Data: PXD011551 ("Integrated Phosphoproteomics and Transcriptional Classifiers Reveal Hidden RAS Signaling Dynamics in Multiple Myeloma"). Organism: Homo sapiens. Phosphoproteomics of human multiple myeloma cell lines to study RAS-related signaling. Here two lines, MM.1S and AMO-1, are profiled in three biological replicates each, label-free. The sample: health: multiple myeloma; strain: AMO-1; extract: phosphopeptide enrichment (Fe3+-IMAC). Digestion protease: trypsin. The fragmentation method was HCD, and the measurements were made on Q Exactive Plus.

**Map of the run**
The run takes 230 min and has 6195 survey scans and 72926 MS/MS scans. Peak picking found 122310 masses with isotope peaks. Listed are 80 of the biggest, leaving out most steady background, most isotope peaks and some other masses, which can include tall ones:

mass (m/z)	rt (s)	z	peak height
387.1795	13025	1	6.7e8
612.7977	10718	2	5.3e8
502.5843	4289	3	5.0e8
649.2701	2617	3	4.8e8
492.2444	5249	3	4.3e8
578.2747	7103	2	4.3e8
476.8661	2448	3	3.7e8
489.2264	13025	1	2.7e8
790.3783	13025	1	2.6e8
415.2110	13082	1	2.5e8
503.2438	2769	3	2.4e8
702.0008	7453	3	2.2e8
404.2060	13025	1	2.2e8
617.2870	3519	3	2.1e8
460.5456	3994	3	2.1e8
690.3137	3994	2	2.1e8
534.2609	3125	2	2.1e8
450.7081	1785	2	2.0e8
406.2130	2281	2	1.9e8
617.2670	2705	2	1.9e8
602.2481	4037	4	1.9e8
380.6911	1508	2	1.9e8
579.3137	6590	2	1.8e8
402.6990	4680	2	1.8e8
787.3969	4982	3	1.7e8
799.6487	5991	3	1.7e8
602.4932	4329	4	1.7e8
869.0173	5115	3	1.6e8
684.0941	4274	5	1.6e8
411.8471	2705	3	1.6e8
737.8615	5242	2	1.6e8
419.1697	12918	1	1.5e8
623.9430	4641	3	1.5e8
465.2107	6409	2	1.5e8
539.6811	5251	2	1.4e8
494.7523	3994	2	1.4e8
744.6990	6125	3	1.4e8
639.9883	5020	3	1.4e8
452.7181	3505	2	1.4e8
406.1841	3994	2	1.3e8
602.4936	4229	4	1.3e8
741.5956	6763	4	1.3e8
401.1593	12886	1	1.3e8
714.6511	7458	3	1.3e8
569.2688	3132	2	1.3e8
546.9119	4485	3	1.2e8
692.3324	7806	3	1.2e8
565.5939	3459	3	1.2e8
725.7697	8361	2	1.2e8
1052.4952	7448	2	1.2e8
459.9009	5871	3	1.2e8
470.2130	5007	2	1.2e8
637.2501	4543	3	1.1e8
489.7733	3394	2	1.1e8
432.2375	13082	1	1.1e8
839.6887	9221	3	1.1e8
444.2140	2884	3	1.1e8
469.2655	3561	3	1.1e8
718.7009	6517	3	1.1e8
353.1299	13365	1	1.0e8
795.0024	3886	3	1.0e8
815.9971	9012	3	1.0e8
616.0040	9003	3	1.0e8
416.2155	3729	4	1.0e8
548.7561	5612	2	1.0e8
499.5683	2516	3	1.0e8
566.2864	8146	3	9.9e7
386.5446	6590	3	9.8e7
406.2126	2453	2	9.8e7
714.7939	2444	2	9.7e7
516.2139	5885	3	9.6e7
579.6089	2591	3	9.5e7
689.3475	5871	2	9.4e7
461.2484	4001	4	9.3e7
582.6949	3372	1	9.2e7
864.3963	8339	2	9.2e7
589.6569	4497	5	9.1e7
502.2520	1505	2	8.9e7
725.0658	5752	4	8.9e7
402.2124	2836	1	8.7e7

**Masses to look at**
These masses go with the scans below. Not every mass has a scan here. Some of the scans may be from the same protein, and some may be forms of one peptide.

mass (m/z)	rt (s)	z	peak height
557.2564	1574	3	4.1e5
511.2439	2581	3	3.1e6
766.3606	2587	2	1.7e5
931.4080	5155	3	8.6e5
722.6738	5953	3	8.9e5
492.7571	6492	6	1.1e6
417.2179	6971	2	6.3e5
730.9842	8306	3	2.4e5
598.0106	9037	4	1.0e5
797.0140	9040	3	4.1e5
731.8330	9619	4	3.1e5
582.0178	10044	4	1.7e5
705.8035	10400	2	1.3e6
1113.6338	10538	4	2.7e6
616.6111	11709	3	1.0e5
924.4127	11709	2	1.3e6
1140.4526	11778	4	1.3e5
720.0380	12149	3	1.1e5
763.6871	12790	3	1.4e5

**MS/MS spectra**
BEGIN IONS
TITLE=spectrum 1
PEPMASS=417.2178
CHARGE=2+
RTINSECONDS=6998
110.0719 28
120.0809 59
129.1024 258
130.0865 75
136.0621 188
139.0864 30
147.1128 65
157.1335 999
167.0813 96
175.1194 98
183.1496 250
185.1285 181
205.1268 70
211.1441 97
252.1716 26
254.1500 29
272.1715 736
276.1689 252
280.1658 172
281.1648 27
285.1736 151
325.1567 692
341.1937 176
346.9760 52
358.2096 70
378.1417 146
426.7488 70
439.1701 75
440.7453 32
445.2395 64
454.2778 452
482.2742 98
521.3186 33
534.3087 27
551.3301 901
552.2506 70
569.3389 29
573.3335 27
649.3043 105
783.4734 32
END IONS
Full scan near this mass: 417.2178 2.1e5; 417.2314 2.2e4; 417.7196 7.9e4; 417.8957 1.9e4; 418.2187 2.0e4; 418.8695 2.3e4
Annotated peaks:
157.1335: a2
175.1194: y1
183.1496: int(LP-CO)
185.1285: b2
211.1441: int(LP)
272.1715: y2
276.1689: y5-H3PO4²⁺
325.1567: y5²⁺
341.1937: y3-H3PO4
378.1417: int(PLS(+79.97))
439.1701: y3
454.2778: y4-H3PO4
551.3301: y5-H3PO4
552.2506: y4
649.3043: y5
First choice: ALPLS(+79.97)PR
Certainty: 0.98
Alternatives: none close
From: Cell division control protein 6 homolog (CDC6, Q99741)

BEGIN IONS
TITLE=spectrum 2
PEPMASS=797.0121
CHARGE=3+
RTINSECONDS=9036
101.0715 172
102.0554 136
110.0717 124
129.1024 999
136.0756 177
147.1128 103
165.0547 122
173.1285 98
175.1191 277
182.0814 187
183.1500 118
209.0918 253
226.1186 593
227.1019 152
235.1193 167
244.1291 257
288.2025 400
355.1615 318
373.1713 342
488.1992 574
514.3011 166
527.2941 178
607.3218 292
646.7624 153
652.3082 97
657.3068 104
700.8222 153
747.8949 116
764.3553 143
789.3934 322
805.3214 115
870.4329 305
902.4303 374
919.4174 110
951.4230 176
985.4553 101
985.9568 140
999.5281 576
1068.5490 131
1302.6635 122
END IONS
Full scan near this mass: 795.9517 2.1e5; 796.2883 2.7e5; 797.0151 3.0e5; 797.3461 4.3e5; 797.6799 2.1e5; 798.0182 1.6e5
Annotated peaks:
101.0715: imm. Q
102.0554: imm. E
110.0717: imm. H
175.1191: y1
226.1186: b2-H2O
227.1019: b2-NH3
235.1193: int(PH)
244.1291: b2
288.2025: y2
355.1615: b3-H2O
373.1713: b3
488.1992: b4
514.3011: y4
646.7624: b11-H3PO4²⁺
700.8222: y12²⁺
764.3553: parent-H3PO4³⁺
789.3934: y7
902.4303: y16-H3PO4²⁺
919.4174: y16-CH4SO²⁺
951.4230: y16²⁺
999.5281: y9
1068.5490: y10-H3PO4
1302.6635: y12-H3PO4
First choice: DKEDPQEM(+15.99)PHS(+79.97)PLGSMPEIR
Certainty: 0.99
Alternatives: none close
From: Sp110 nuclear body protein (SP110, Q9HB58)

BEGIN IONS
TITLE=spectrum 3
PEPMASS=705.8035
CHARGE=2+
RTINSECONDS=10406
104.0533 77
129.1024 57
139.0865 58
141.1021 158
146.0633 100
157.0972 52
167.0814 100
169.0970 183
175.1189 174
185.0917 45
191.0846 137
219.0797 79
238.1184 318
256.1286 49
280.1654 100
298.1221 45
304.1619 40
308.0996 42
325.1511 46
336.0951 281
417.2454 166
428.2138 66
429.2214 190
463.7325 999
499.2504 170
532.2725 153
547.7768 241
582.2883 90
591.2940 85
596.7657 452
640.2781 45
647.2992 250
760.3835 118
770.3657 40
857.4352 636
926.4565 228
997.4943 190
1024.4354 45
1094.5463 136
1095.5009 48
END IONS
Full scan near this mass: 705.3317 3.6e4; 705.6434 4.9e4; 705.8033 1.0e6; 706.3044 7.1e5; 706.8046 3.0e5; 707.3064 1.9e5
Annotated peaks:
104.0533: imm. M
141.1021: int(PA-CO)
157.0972: int(SP-CO)
167.0814: int(SP-H2O)
169.0970: int(PA)
175.1189: y1
185.0917: int(SP)
191.0846: a2
219.0797: b2
238.1184: int(SPA-H2O)
256.1286: int(SPA)
298.1221: b3-H2O
304.1619: y2
336.0951: int(PAS(+79.97))
417.2454: y3
429.2214: y7²⁺
463.7325: y8-H3PO4²⁺
499.2504: y9-H3PO4²⁺
532.2725: y4
547.7768: y10-H3PO4²⁺
591.2940: y11-H3PO4²⁺
596.7657: y10²⁺
640.2781: y11²⁺
647.2992: y5
760.3835: y6
857.4352: y7
926.4565: y8-H3PO4
997.4943: y9-H3PO4
1024.4354: y8
1094.5463: y10-H3PO4
First choice: MSPAS(+79.97)PIDDIER
Certainty: 0.99
Alternatives: none close
From: ELL-associated factor 2 (EAF2, Q96CJ1)

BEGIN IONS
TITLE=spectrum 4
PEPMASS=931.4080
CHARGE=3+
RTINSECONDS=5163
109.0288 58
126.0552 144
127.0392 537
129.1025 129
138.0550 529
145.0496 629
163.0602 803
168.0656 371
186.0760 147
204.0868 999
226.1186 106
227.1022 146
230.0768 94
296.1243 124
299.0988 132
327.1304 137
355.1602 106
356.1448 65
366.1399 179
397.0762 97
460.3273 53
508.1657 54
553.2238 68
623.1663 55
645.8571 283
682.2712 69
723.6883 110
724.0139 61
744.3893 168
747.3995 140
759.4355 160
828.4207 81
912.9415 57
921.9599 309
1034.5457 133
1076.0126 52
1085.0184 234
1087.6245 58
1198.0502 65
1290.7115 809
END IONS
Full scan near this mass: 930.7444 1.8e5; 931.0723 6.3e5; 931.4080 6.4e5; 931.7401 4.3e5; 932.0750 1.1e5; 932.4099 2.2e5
Annotated peaks:
129.1025: y1-H2O
230.0768: b2
299.0988: b3-H3PO4
397.0762: b3
460.3273: y4
623.1663: b5
744.3893: y14²⁺
759.4355: y7
912.9415: y17-H2O²⁺
921.9599: y17²⁺
1034.5457: y10
1076.0126: y20-H2O²⁺
1085.0184: y20²⁺
First choice: DNS(+79.97)PEPNDPEEPQEVSSTPSDKKGK isolated at M+1
Certainty: 0.90
Alternatives: none close
From: Sp110 nuclear body protein (SP110, Q9HB58)

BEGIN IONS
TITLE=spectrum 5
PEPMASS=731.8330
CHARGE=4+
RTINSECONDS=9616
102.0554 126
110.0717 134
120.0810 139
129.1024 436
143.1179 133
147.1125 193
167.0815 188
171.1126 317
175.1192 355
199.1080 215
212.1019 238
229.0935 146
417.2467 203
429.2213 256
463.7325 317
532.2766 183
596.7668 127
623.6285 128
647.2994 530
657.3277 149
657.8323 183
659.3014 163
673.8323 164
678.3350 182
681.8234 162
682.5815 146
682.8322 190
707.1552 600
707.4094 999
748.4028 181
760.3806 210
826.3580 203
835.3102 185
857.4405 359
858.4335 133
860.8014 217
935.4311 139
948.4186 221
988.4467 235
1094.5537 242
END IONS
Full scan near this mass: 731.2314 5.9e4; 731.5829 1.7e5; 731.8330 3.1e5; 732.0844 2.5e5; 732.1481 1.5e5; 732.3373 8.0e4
Annotated peaks:
102.0554: imm. E
110.0717: imm. H
171.1126: a2
175.1192: y1
199.1080: b2
417.2467: y3
429.2213: y7²⁺
463.7325: y8-H3PO4²⁺
532.2766: y4
596.7668: y10²⁺
647.2994: y5
760.3806: y6
857.4405: y7
1094.5537: y10-H3PO4
First choice: TPNLVKHS(+79.97)PSEDKMSPAS(+79.97)PIDDIER isolated at M+1
Certainty: 0.45
Alternatives: TPNLVKHSPSEDKMS(+79.97)PAS(+79.97)PIDDIER isolated at M+1, 0.30; TPNLVKHSPS(+79.97)EDKMSPAS(+79.97)PIDDIER isolated at M+1, 0.10
The fragments leave the site open.
From: ELL-associated factor 2 (EAF2, Q96CJ1)

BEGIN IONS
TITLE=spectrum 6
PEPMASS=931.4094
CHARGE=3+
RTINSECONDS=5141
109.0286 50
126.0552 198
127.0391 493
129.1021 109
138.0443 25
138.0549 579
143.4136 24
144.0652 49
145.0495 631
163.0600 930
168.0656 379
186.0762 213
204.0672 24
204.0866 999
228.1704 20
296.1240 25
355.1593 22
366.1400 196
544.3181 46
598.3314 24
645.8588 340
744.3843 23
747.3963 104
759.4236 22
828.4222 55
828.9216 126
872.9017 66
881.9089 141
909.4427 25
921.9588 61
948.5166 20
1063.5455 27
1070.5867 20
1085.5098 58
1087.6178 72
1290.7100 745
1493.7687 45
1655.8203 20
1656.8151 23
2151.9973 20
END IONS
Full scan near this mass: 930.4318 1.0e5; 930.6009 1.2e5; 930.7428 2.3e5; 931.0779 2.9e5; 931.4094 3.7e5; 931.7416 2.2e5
Annotated peaks:
129.1021: y1-H2O
744.3843: y14²⁺
759.4236: y7
921.9588: y17²⁺
2151.9973: y20-NH3
First choice: DNS(+79.97)PEPNDPEEPQEVSSTPSDKKGK isolated at M+1
Certainty: 0.35
Alternatives: DNS(+79.97)PEPN(+0.98)DPEEPQEVSSTPSDKKGK, 0.20
The extra dalton could be deamidation or an isotope peak.
From: Sp110 nuclear body protein (SP110, Q9HB58), if the peptide is right

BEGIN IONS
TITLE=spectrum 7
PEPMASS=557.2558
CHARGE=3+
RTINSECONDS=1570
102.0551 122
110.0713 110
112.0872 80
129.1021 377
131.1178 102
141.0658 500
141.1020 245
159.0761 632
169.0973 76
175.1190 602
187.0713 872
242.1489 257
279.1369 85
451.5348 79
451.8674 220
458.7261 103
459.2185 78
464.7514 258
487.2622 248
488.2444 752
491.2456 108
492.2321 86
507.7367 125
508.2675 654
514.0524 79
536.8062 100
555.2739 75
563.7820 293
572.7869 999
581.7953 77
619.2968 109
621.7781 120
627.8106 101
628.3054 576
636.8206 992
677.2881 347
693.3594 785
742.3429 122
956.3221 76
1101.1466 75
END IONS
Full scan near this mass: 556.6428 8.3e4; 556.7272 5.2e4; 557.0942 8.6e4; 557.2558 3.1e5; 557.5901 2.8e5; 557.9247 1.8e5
Annotated peaks:
102.0551: imm. E
112.0872: imm. R-NH3
159.0761: a2
175.1190: y1
187.0713: b2
242.1489: int(LQ)
279.1369: y5-H2O²⁺
464.7514: y8-H3PO4²⁺
488.2444: y4
508.2675: y9-H3PO4²⁺
572.7869: y10-H3PO4²⁺
621.7781: y10²⁺
636.8206: y11-H3PO4²⁺
677.2881: y11-NH3²⁺
693.3594: y12-H3PO4²⁺
742.3429: y12²⁺
First choice: GELQESS(+79.97)RKSPSER
Certainty: 0.85
Alternatives: GELQESSRKS(+79.97)PSER, 0.10
The fragments leave the site open.
From: Zinc finger protein 40 (HIVEP1, P15822)

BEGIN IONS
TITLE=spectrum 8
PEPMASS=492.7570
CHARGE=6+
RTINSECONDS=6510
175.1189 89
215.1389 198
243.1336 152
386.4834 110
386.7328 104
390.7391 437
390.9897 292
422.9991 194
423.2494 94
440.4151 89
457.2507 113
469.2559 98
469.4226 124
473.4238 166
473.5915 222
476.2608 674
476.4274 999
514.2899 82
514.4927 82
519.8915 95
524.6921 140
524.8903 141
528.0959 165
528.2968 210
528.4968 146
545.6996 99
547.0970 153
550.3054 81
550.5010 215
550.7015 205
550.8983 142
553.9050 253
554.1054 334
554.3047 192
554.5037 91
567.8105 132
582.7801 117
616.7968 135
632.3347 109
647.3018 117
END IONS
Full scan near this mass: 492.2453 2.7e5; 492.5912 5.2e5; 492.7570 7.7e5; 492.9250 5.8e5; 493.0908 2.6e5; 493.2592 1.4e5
Annotated peaks: none
First choice: no reliable match

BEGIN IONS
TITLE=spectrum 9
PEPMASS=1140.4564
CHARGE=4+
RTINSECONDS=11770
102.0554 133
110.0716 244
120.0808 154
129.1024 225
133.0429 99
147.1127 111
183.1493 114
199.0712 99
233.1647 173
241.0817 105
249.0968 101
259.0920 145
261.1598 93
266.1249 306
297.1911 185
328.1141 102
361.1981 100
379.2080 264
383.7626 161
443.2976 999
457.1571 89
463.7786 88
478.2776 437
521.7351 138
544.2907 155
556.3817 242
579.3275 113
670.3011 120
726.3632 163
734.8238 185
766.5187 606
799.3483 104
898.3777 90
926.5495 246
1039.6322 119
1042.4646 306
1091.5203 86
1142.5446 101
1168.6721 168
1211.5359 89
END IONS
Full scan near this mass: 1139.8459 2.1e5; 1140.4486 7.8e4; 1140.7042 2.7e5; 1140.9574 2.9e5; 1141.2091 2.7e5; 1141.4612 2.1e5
Annotated peaks:
102.0554: imm. E
110.0716: imm. H
129.1024: y1-H2O
133.0429: imm. C(cam)
147.1127: y1
241.0817: int(EE-H2O)
249.0968: b2-NH3
259.0920: int(EE)
266.1249: b2
297.1911: int(PAK)
361.1981: b3-H2O
379.2080: b3
383.7626: y7²⁺
443.2976: y4
463.7786: y8²⁺
478.2776: b4
521.7351: b9²⁺
556.3817: y5
579.3275: b5
670.3011: b12-H3PO4²⁺
726.3632: b6
734.8238: b13-H3PO4²⁺
766.5187: y7
799.3483: b14-H3PO4²⁺
926.5495: y8
1039.6322: y9
1042.4646: b9
1168.6721: y10
First choice: HQIVTM(+15.99)SNDVS(+79.97)EEES(+79.97)EEEEEDS(+79.97)DEEEVELC(+57.02)PILPAKK
Certainty: 0.85
Alternatives: none close
From: Nucleoplasmin-3 (NPM3, O75607)

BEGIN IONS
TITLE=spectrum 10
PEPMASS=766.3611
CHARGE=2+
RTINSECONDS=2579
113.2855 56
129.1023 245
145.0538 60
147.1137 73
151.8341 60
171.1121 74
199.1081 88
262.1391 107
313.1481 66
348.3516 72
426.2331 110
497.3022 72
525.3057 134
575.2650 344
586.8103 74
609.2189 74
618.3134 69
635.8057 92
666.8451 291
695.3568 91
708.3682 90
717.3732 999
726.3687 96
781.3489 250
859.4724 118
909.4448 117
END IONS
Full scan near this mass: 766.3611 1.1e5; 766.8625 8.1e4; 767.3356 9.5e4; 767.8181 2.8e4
Annotated peaks:
129.1023: y1-H2O
147.1137: y1
171.1121: a2
199.1081: b2
262.1391: y2
313.1481: b3
426.2331: b4
525.3057: b5
575.2650: y5
586.8103: b11-H3PO4²⁺
618.3134: y11-H3PO4²⁺
635.8057: b11²⁺
666.8451: y12-H3PO4²⁺
717.3732: parent-H3PO4²⁺
781.3489: y7-H3PO4
859.4724: b8-H3PO4
909.4448: y8-H3PO4
First choice: TPNLVKHS(+79.97)PSEDK
Certainty: 0.98
Alternatives: none close
From: ELL-associated factor 2 (EAF2, Q96CJ1)

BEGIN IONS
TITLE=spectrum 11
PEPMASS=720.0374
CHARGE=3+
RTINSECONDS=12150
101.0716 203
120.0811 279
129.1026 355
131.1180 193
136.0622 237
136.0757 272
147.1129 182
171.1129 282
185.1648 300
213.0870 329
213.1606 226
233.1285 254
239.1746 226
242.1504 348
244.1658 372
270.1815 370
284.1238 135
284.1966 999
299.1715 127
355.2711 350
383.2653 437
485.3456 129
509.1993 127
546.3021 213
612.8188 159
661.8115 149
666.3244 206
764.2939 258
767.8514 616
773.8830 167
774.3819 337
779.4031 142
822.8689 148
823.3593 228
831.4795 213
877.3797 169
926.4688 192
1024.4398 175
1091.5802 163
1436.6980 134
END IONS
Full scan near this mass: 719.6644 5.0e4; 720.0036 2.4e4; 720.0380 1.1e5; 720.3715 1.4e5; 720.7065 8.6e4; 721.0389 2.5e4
Annotated peaks:
101.0716: imm. Q
120.0811: imm. F
129.1026: y1-H2O
147.1129: y1
171.1129: b2
185.1648: int(LV-CO)
213.0870: int(PD)
213.1606: int(LV)
242.1504: int(LQ)
244.1658: y2
270.1815: int(GLV)
284.1238: int(PDA)
284.1966: b3
299.1715: int(AGGL)
355.2711: a4
383.2653: b4
612.8188: y12-H3PO4²⁺
661.8115: y12²⁺
666.3244: y6-H3PO4
764.2939: y6
767.8514: y14²⁺
779.4031: y7-H3PO4
822.8689: y15-H2O²⁺
823.3593: y15-NH3²⁺
877.3797: y7
926.4688: y8-H3PO4
First choice: LGLVLQPDAGGLFLSHES(+79.97)PK
Certainty: 0.90
Alternatives: LGLVLQPDAGGLFLS(+79.97)HESPK, 0.05
The fragments leave the site open.
From: Zinc finger protein 40 (HIVEP1, P15822)

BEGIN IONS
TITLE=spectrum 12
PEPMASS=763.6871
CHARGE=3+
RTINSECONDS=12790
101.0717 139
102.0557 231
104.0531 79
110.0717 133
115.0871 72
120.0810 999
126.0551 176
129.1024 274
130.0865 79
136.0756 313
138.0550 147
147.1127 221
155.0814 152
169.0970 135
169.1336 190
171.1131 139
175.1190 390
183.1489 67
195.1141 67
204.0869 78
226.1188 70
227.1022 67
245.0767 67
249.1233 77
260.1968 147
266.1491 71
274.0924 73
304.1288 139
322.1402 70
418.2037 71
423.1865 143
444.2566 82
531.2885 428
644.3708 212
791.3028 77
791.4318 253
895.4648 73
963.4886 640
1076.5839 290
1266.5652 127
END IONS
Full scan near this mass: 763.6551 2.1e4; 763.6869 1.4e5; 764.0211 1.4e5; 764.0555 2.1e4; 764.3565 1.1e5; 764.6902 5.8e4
Annotated peaks:
101.0717: imm. Q
102.0557: imm. E
120.0810: imm. F
171.1131: int(IG)
175.1190: y1
227.1022: int(PE)
249.1233: int(FT)
266.1491: y4²⁺
304.1288: b3-H2O
322.1402: b3
418.2037: y3
423.1865: b4
531.2885: y4
644.3708: y5
791.4318: y6
963.4886: y8
1076.5839: y9
First choice: SSFTPSS(+79.97)PENVIGDFLLQDR
Certainty: 0.65
Alternatives: SSFTPS(+79.97)SPENVIGDFLLQDR, 0.20
The fragments leave the site open.
From: Zinc finger protein 40 (HIVEP1, P15822)

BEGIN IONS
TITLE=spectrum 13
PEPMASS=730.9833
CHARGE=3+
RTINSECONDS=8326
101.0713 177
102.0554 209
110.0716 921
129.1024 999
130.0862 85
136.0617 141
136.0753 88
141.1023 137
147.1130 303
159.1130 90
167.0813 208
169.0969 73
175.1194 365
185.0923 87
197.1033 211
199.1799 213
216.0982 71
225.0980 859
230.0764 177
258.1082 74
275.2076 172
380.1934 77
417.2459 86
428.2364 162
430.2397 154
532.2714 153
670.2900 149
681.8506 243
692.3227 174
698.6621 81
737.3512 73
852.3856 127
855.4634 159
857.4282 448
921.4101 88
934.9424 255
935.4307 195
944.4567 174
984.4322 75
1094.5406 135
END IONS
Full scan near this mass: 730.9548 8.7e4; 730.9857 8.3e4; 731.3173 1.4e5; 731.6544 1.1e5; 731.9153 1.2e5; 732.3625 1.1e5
Against scan 3, this peptide measures about 780.34 Da heavier. Recurring here: scan 3's y1, y3, y4 and y7.
Annotated peaks:
102.0554: imm. E
110.0716: imm. H
141.1023: int(PA-CO)
167.0813: int(SP-H2O)
169.0969: int(PA)
175.1194: y1
185.0923: int(SP)
197.1033: a2
225.0980: b2
417.2459: y3
532.2714: y4
857.4282: y7
934.9424: y17-H3PO4²⁺
944.4567: y8
1094.5406: y10-H2O
First choice: HSPSEDKMS(+79.97)PASPIDDIER
Certainty: 0.60
Alternatives: HSPSEDKMSPAS(+79.97)PIDDIER, 0.25; HSPS(+79.97)EDKMSPASPIDDIER, 0.05
The fragments leave the site open.
From: ELL-associated factor 2 (EAF2, Q96CJ1)

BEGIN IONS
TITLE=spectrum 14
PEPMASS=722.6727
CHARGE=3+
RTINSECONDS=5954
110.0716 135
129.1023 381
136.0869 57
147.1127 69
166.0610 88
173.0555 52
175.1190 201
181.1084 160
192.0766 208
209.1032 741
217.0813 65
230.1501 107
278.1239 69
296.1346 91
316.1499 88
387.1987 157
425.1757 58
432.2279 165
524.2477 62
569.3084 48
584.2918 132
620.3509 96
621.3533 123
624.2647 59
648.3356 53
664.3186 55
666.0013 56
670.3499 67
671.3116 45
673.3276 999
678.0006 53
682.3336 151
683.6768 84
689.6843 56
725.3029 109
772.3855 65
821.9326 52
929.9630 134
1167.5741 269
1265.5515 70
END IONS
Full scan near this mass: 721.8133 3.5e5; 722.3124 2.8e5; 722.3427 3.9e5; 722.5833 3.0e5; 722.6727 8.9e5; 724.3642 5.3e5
Annotated peaks:
110.0716: imm. H
175.1190: y1
181.1084: a2
209.1032: b2
217.0813: int(SE)
230.1501: int(TK)
278.1239: b3-H2O
296.1346: b3
316.1499: int(SEV)
387.1987: y3
425.1757: b4
524.2477: b5
569.3084: y5-H3PO4
584.2918: y11-H3PO4²⁺
648.3356: y12-H3PO4²⁺
670.3499: y6-H3PO4
671.3116: b6
689.6843: parent-H3PO4³⁺
821.9326: y15-H3PO4²⁺
929.9630: y17-H3PO4²⁺
1167.5741: y11-H3PO4
1265.5515: y11
First choice: AHSEVFTKPSGQQTLS(+79.97)PDR isolated at M+1
Certainty: 0.95
Alternatives: none close
From: Zinc finger protein 40 (HIVEP1, P15822)

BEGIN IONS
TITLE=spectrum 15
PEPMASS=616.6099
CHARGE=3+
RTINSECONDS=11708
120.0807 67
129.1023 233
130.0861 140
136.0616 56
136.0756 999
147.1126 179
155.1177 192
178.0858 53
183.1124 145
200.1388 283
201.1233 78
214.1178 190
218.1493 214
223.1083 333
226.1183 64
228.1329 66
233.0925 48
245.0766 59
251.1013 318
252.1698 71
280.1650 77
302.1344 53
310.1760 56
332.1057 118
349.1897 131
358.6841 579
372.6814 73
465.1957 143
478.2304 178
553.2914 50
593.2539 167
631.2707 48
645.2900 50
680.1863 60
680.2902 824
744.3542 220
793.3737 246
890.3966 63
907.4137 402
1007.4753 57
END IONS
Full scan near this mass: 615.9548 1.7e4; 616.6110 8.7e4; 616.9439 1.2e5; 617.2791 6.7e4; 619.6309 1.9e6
Annotated peaks:
129.1023: y1-H2O
130.0861: y1-NH3
136.0756: imm. Y
147.1126: y1
200.1388: y2-H2O
201.1233: y2-NH3
214.1178: int(VN)
218.1493: y2
223.1083: a2
228.1329: int(NI)
233.0925: b2-H2O
245.0766: int(DE)
251.1013: b2
302.1344: int(SVD)
332.1057: int(SDE)
349.1897: y3
465.1957: b4
478.2304: y4
593.2539: y5
631.2707: b6-H3PO4
680.2902: y6
744.3542: b7-H3PO4
793.3737: y7
890.3966: y8-NH3
907.4137: y8
First choice: YSVDPS(+79.97)IVNISDEMAK
Certainty: 0.99
Alternatives: none close
From: Isoform 6 of Sodium bicarbonate cotransporter 3 (SLC4A7, Q9Y6M7-6) (or a close relative)

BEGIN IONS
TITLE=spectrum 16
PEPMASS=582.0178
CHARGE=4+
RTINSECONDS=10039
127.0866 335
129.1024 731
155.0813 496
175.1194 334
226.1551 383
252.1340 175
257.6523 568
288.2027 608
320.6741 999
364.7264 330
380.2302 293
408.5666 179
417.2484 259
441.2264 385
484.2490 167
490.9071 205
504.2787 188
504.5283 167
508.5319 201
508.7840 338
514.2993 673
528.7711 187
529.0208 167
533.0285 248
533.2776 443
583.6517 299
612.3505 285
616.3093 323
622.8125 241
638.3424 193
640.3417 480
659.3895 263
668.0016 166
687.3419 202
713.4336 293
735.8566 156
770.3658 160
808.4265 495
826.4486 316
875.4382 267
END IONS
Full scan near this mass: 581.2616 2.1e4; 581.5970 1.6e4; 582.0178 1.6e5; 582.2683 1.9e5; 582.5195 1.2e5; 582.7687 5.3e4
Annotated peaks:
175.1194: y1
257.6523: y4²⁺
288.2027: y2
417.2484: y3
514.2993: y4
First choice: DKEDPQEM(+15.99)PHSPLGSM(+15.99)PEIR
Certainty: 0.50
Alternatives: none close
From: Sp110 nuclear body protein (SP110, Q9HB58), if the peptide is right

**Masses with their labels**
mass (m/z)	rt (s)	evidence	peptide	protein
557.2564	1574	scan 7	GELQESS(+79.97)RKSPSER (site uncertain)	HIVEP1
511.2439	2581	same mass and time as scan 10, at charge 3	TPNLVKHS(+79.97)PSEDK	EAF2
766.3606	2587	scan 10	TPNLVKHS(+79.97)PSEDK	EAF2
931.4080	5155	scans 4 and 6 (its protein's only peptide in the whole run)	DNS(+79.97)PEPNDPEEPQEVSSTPSDKKGK isolated at M+1	SP110 (rests on one peptide)
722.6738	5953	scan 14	AHSEVFTKPSGQQTLS(+79.97)PDR isolated at M+1	HIVEP1
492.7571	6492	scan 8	not assigned	-
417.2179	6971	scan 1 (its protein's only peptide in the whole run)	ALPLS(+79.97)PR	CDC6 (rests on one peptide)
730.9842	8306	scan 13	HSPSEDKMS(+79.97)PASPIDDIER (site uncertain)	EAF2
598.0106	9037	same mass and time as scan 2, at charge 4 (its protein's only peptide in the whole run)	DKEDPQEM(+15.99)PHS(+79.97)PLGSMPEIR	SP110 (rests on one peptide)
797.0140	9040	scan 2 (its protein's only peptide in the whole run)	DKEDPQEM(+15.99)PHS(+79.97)PLGSMPEIR	SP110 (rests on one peptide)
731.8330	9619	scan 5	TPNLVKHS(+79.97)PSEDKMSPAS(+79.97)PIDDIER isolated at M+1 (site uncertain)	EAF2
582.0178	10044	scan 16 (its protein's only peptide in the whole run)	DKEDPQEM(+15.99)PHSPLGSM(+15.99)PEIR (only a guess)	SP110, if the peptide is right (rests on one peptide)
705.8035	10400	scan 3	MSPAS(+79.97)PIDDIER	EAF2
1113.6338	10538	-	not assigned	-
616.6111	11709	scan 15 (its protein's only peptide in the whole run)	YSVDPS(+79.97)IVNISDEMAK	SLC4A7 (or a close relative) (rests on one peptide)
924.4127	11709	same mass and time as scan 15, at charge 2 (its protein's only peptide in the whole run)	YSVDPS(+79.97)IVNISDEMAK	SLC4A7 (or a close relative) (rests on one peptide)
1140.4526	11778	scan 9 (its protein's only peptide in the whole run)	HQIVTM(+15.99)SNDVS(+79.97)EEES(+79.97)EEEEEDS(+79.97)DEEEVELC(+57.02)PILPAKK	NPM3 (rests on one peptide)
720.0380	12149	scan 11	LGLVLQPDAGGLFLSHES(+79.97)PK (site uncertain)	HIVEP1
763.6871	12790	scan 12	SSFTPSS(+79.97)PENVIGDFLLQDR (site uncertain)	HIVEP1

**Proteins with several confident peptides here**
- Scans 2 and 4: 2 peptides of Sp110 nuclear body protein (SP110, Q9HB58). These scans cover residues 234-278 of its 689 residues. Scans 6 and 16 may belong here too.
- Scans 3, 5, 10 and 13: 4 peptides of ELL-associated factor 2 (EAF2, Q96CJ1). These scans cover residues 137-161 of its 260 residues.
- Scans 7, 11, 12 and 14: 4 peptides of Zinc finger protein 40 (HIVEP1, P15822). These scans cover residues 462-481, 531-550, 1204-1217 and 2667-2685 of its 2718 residues.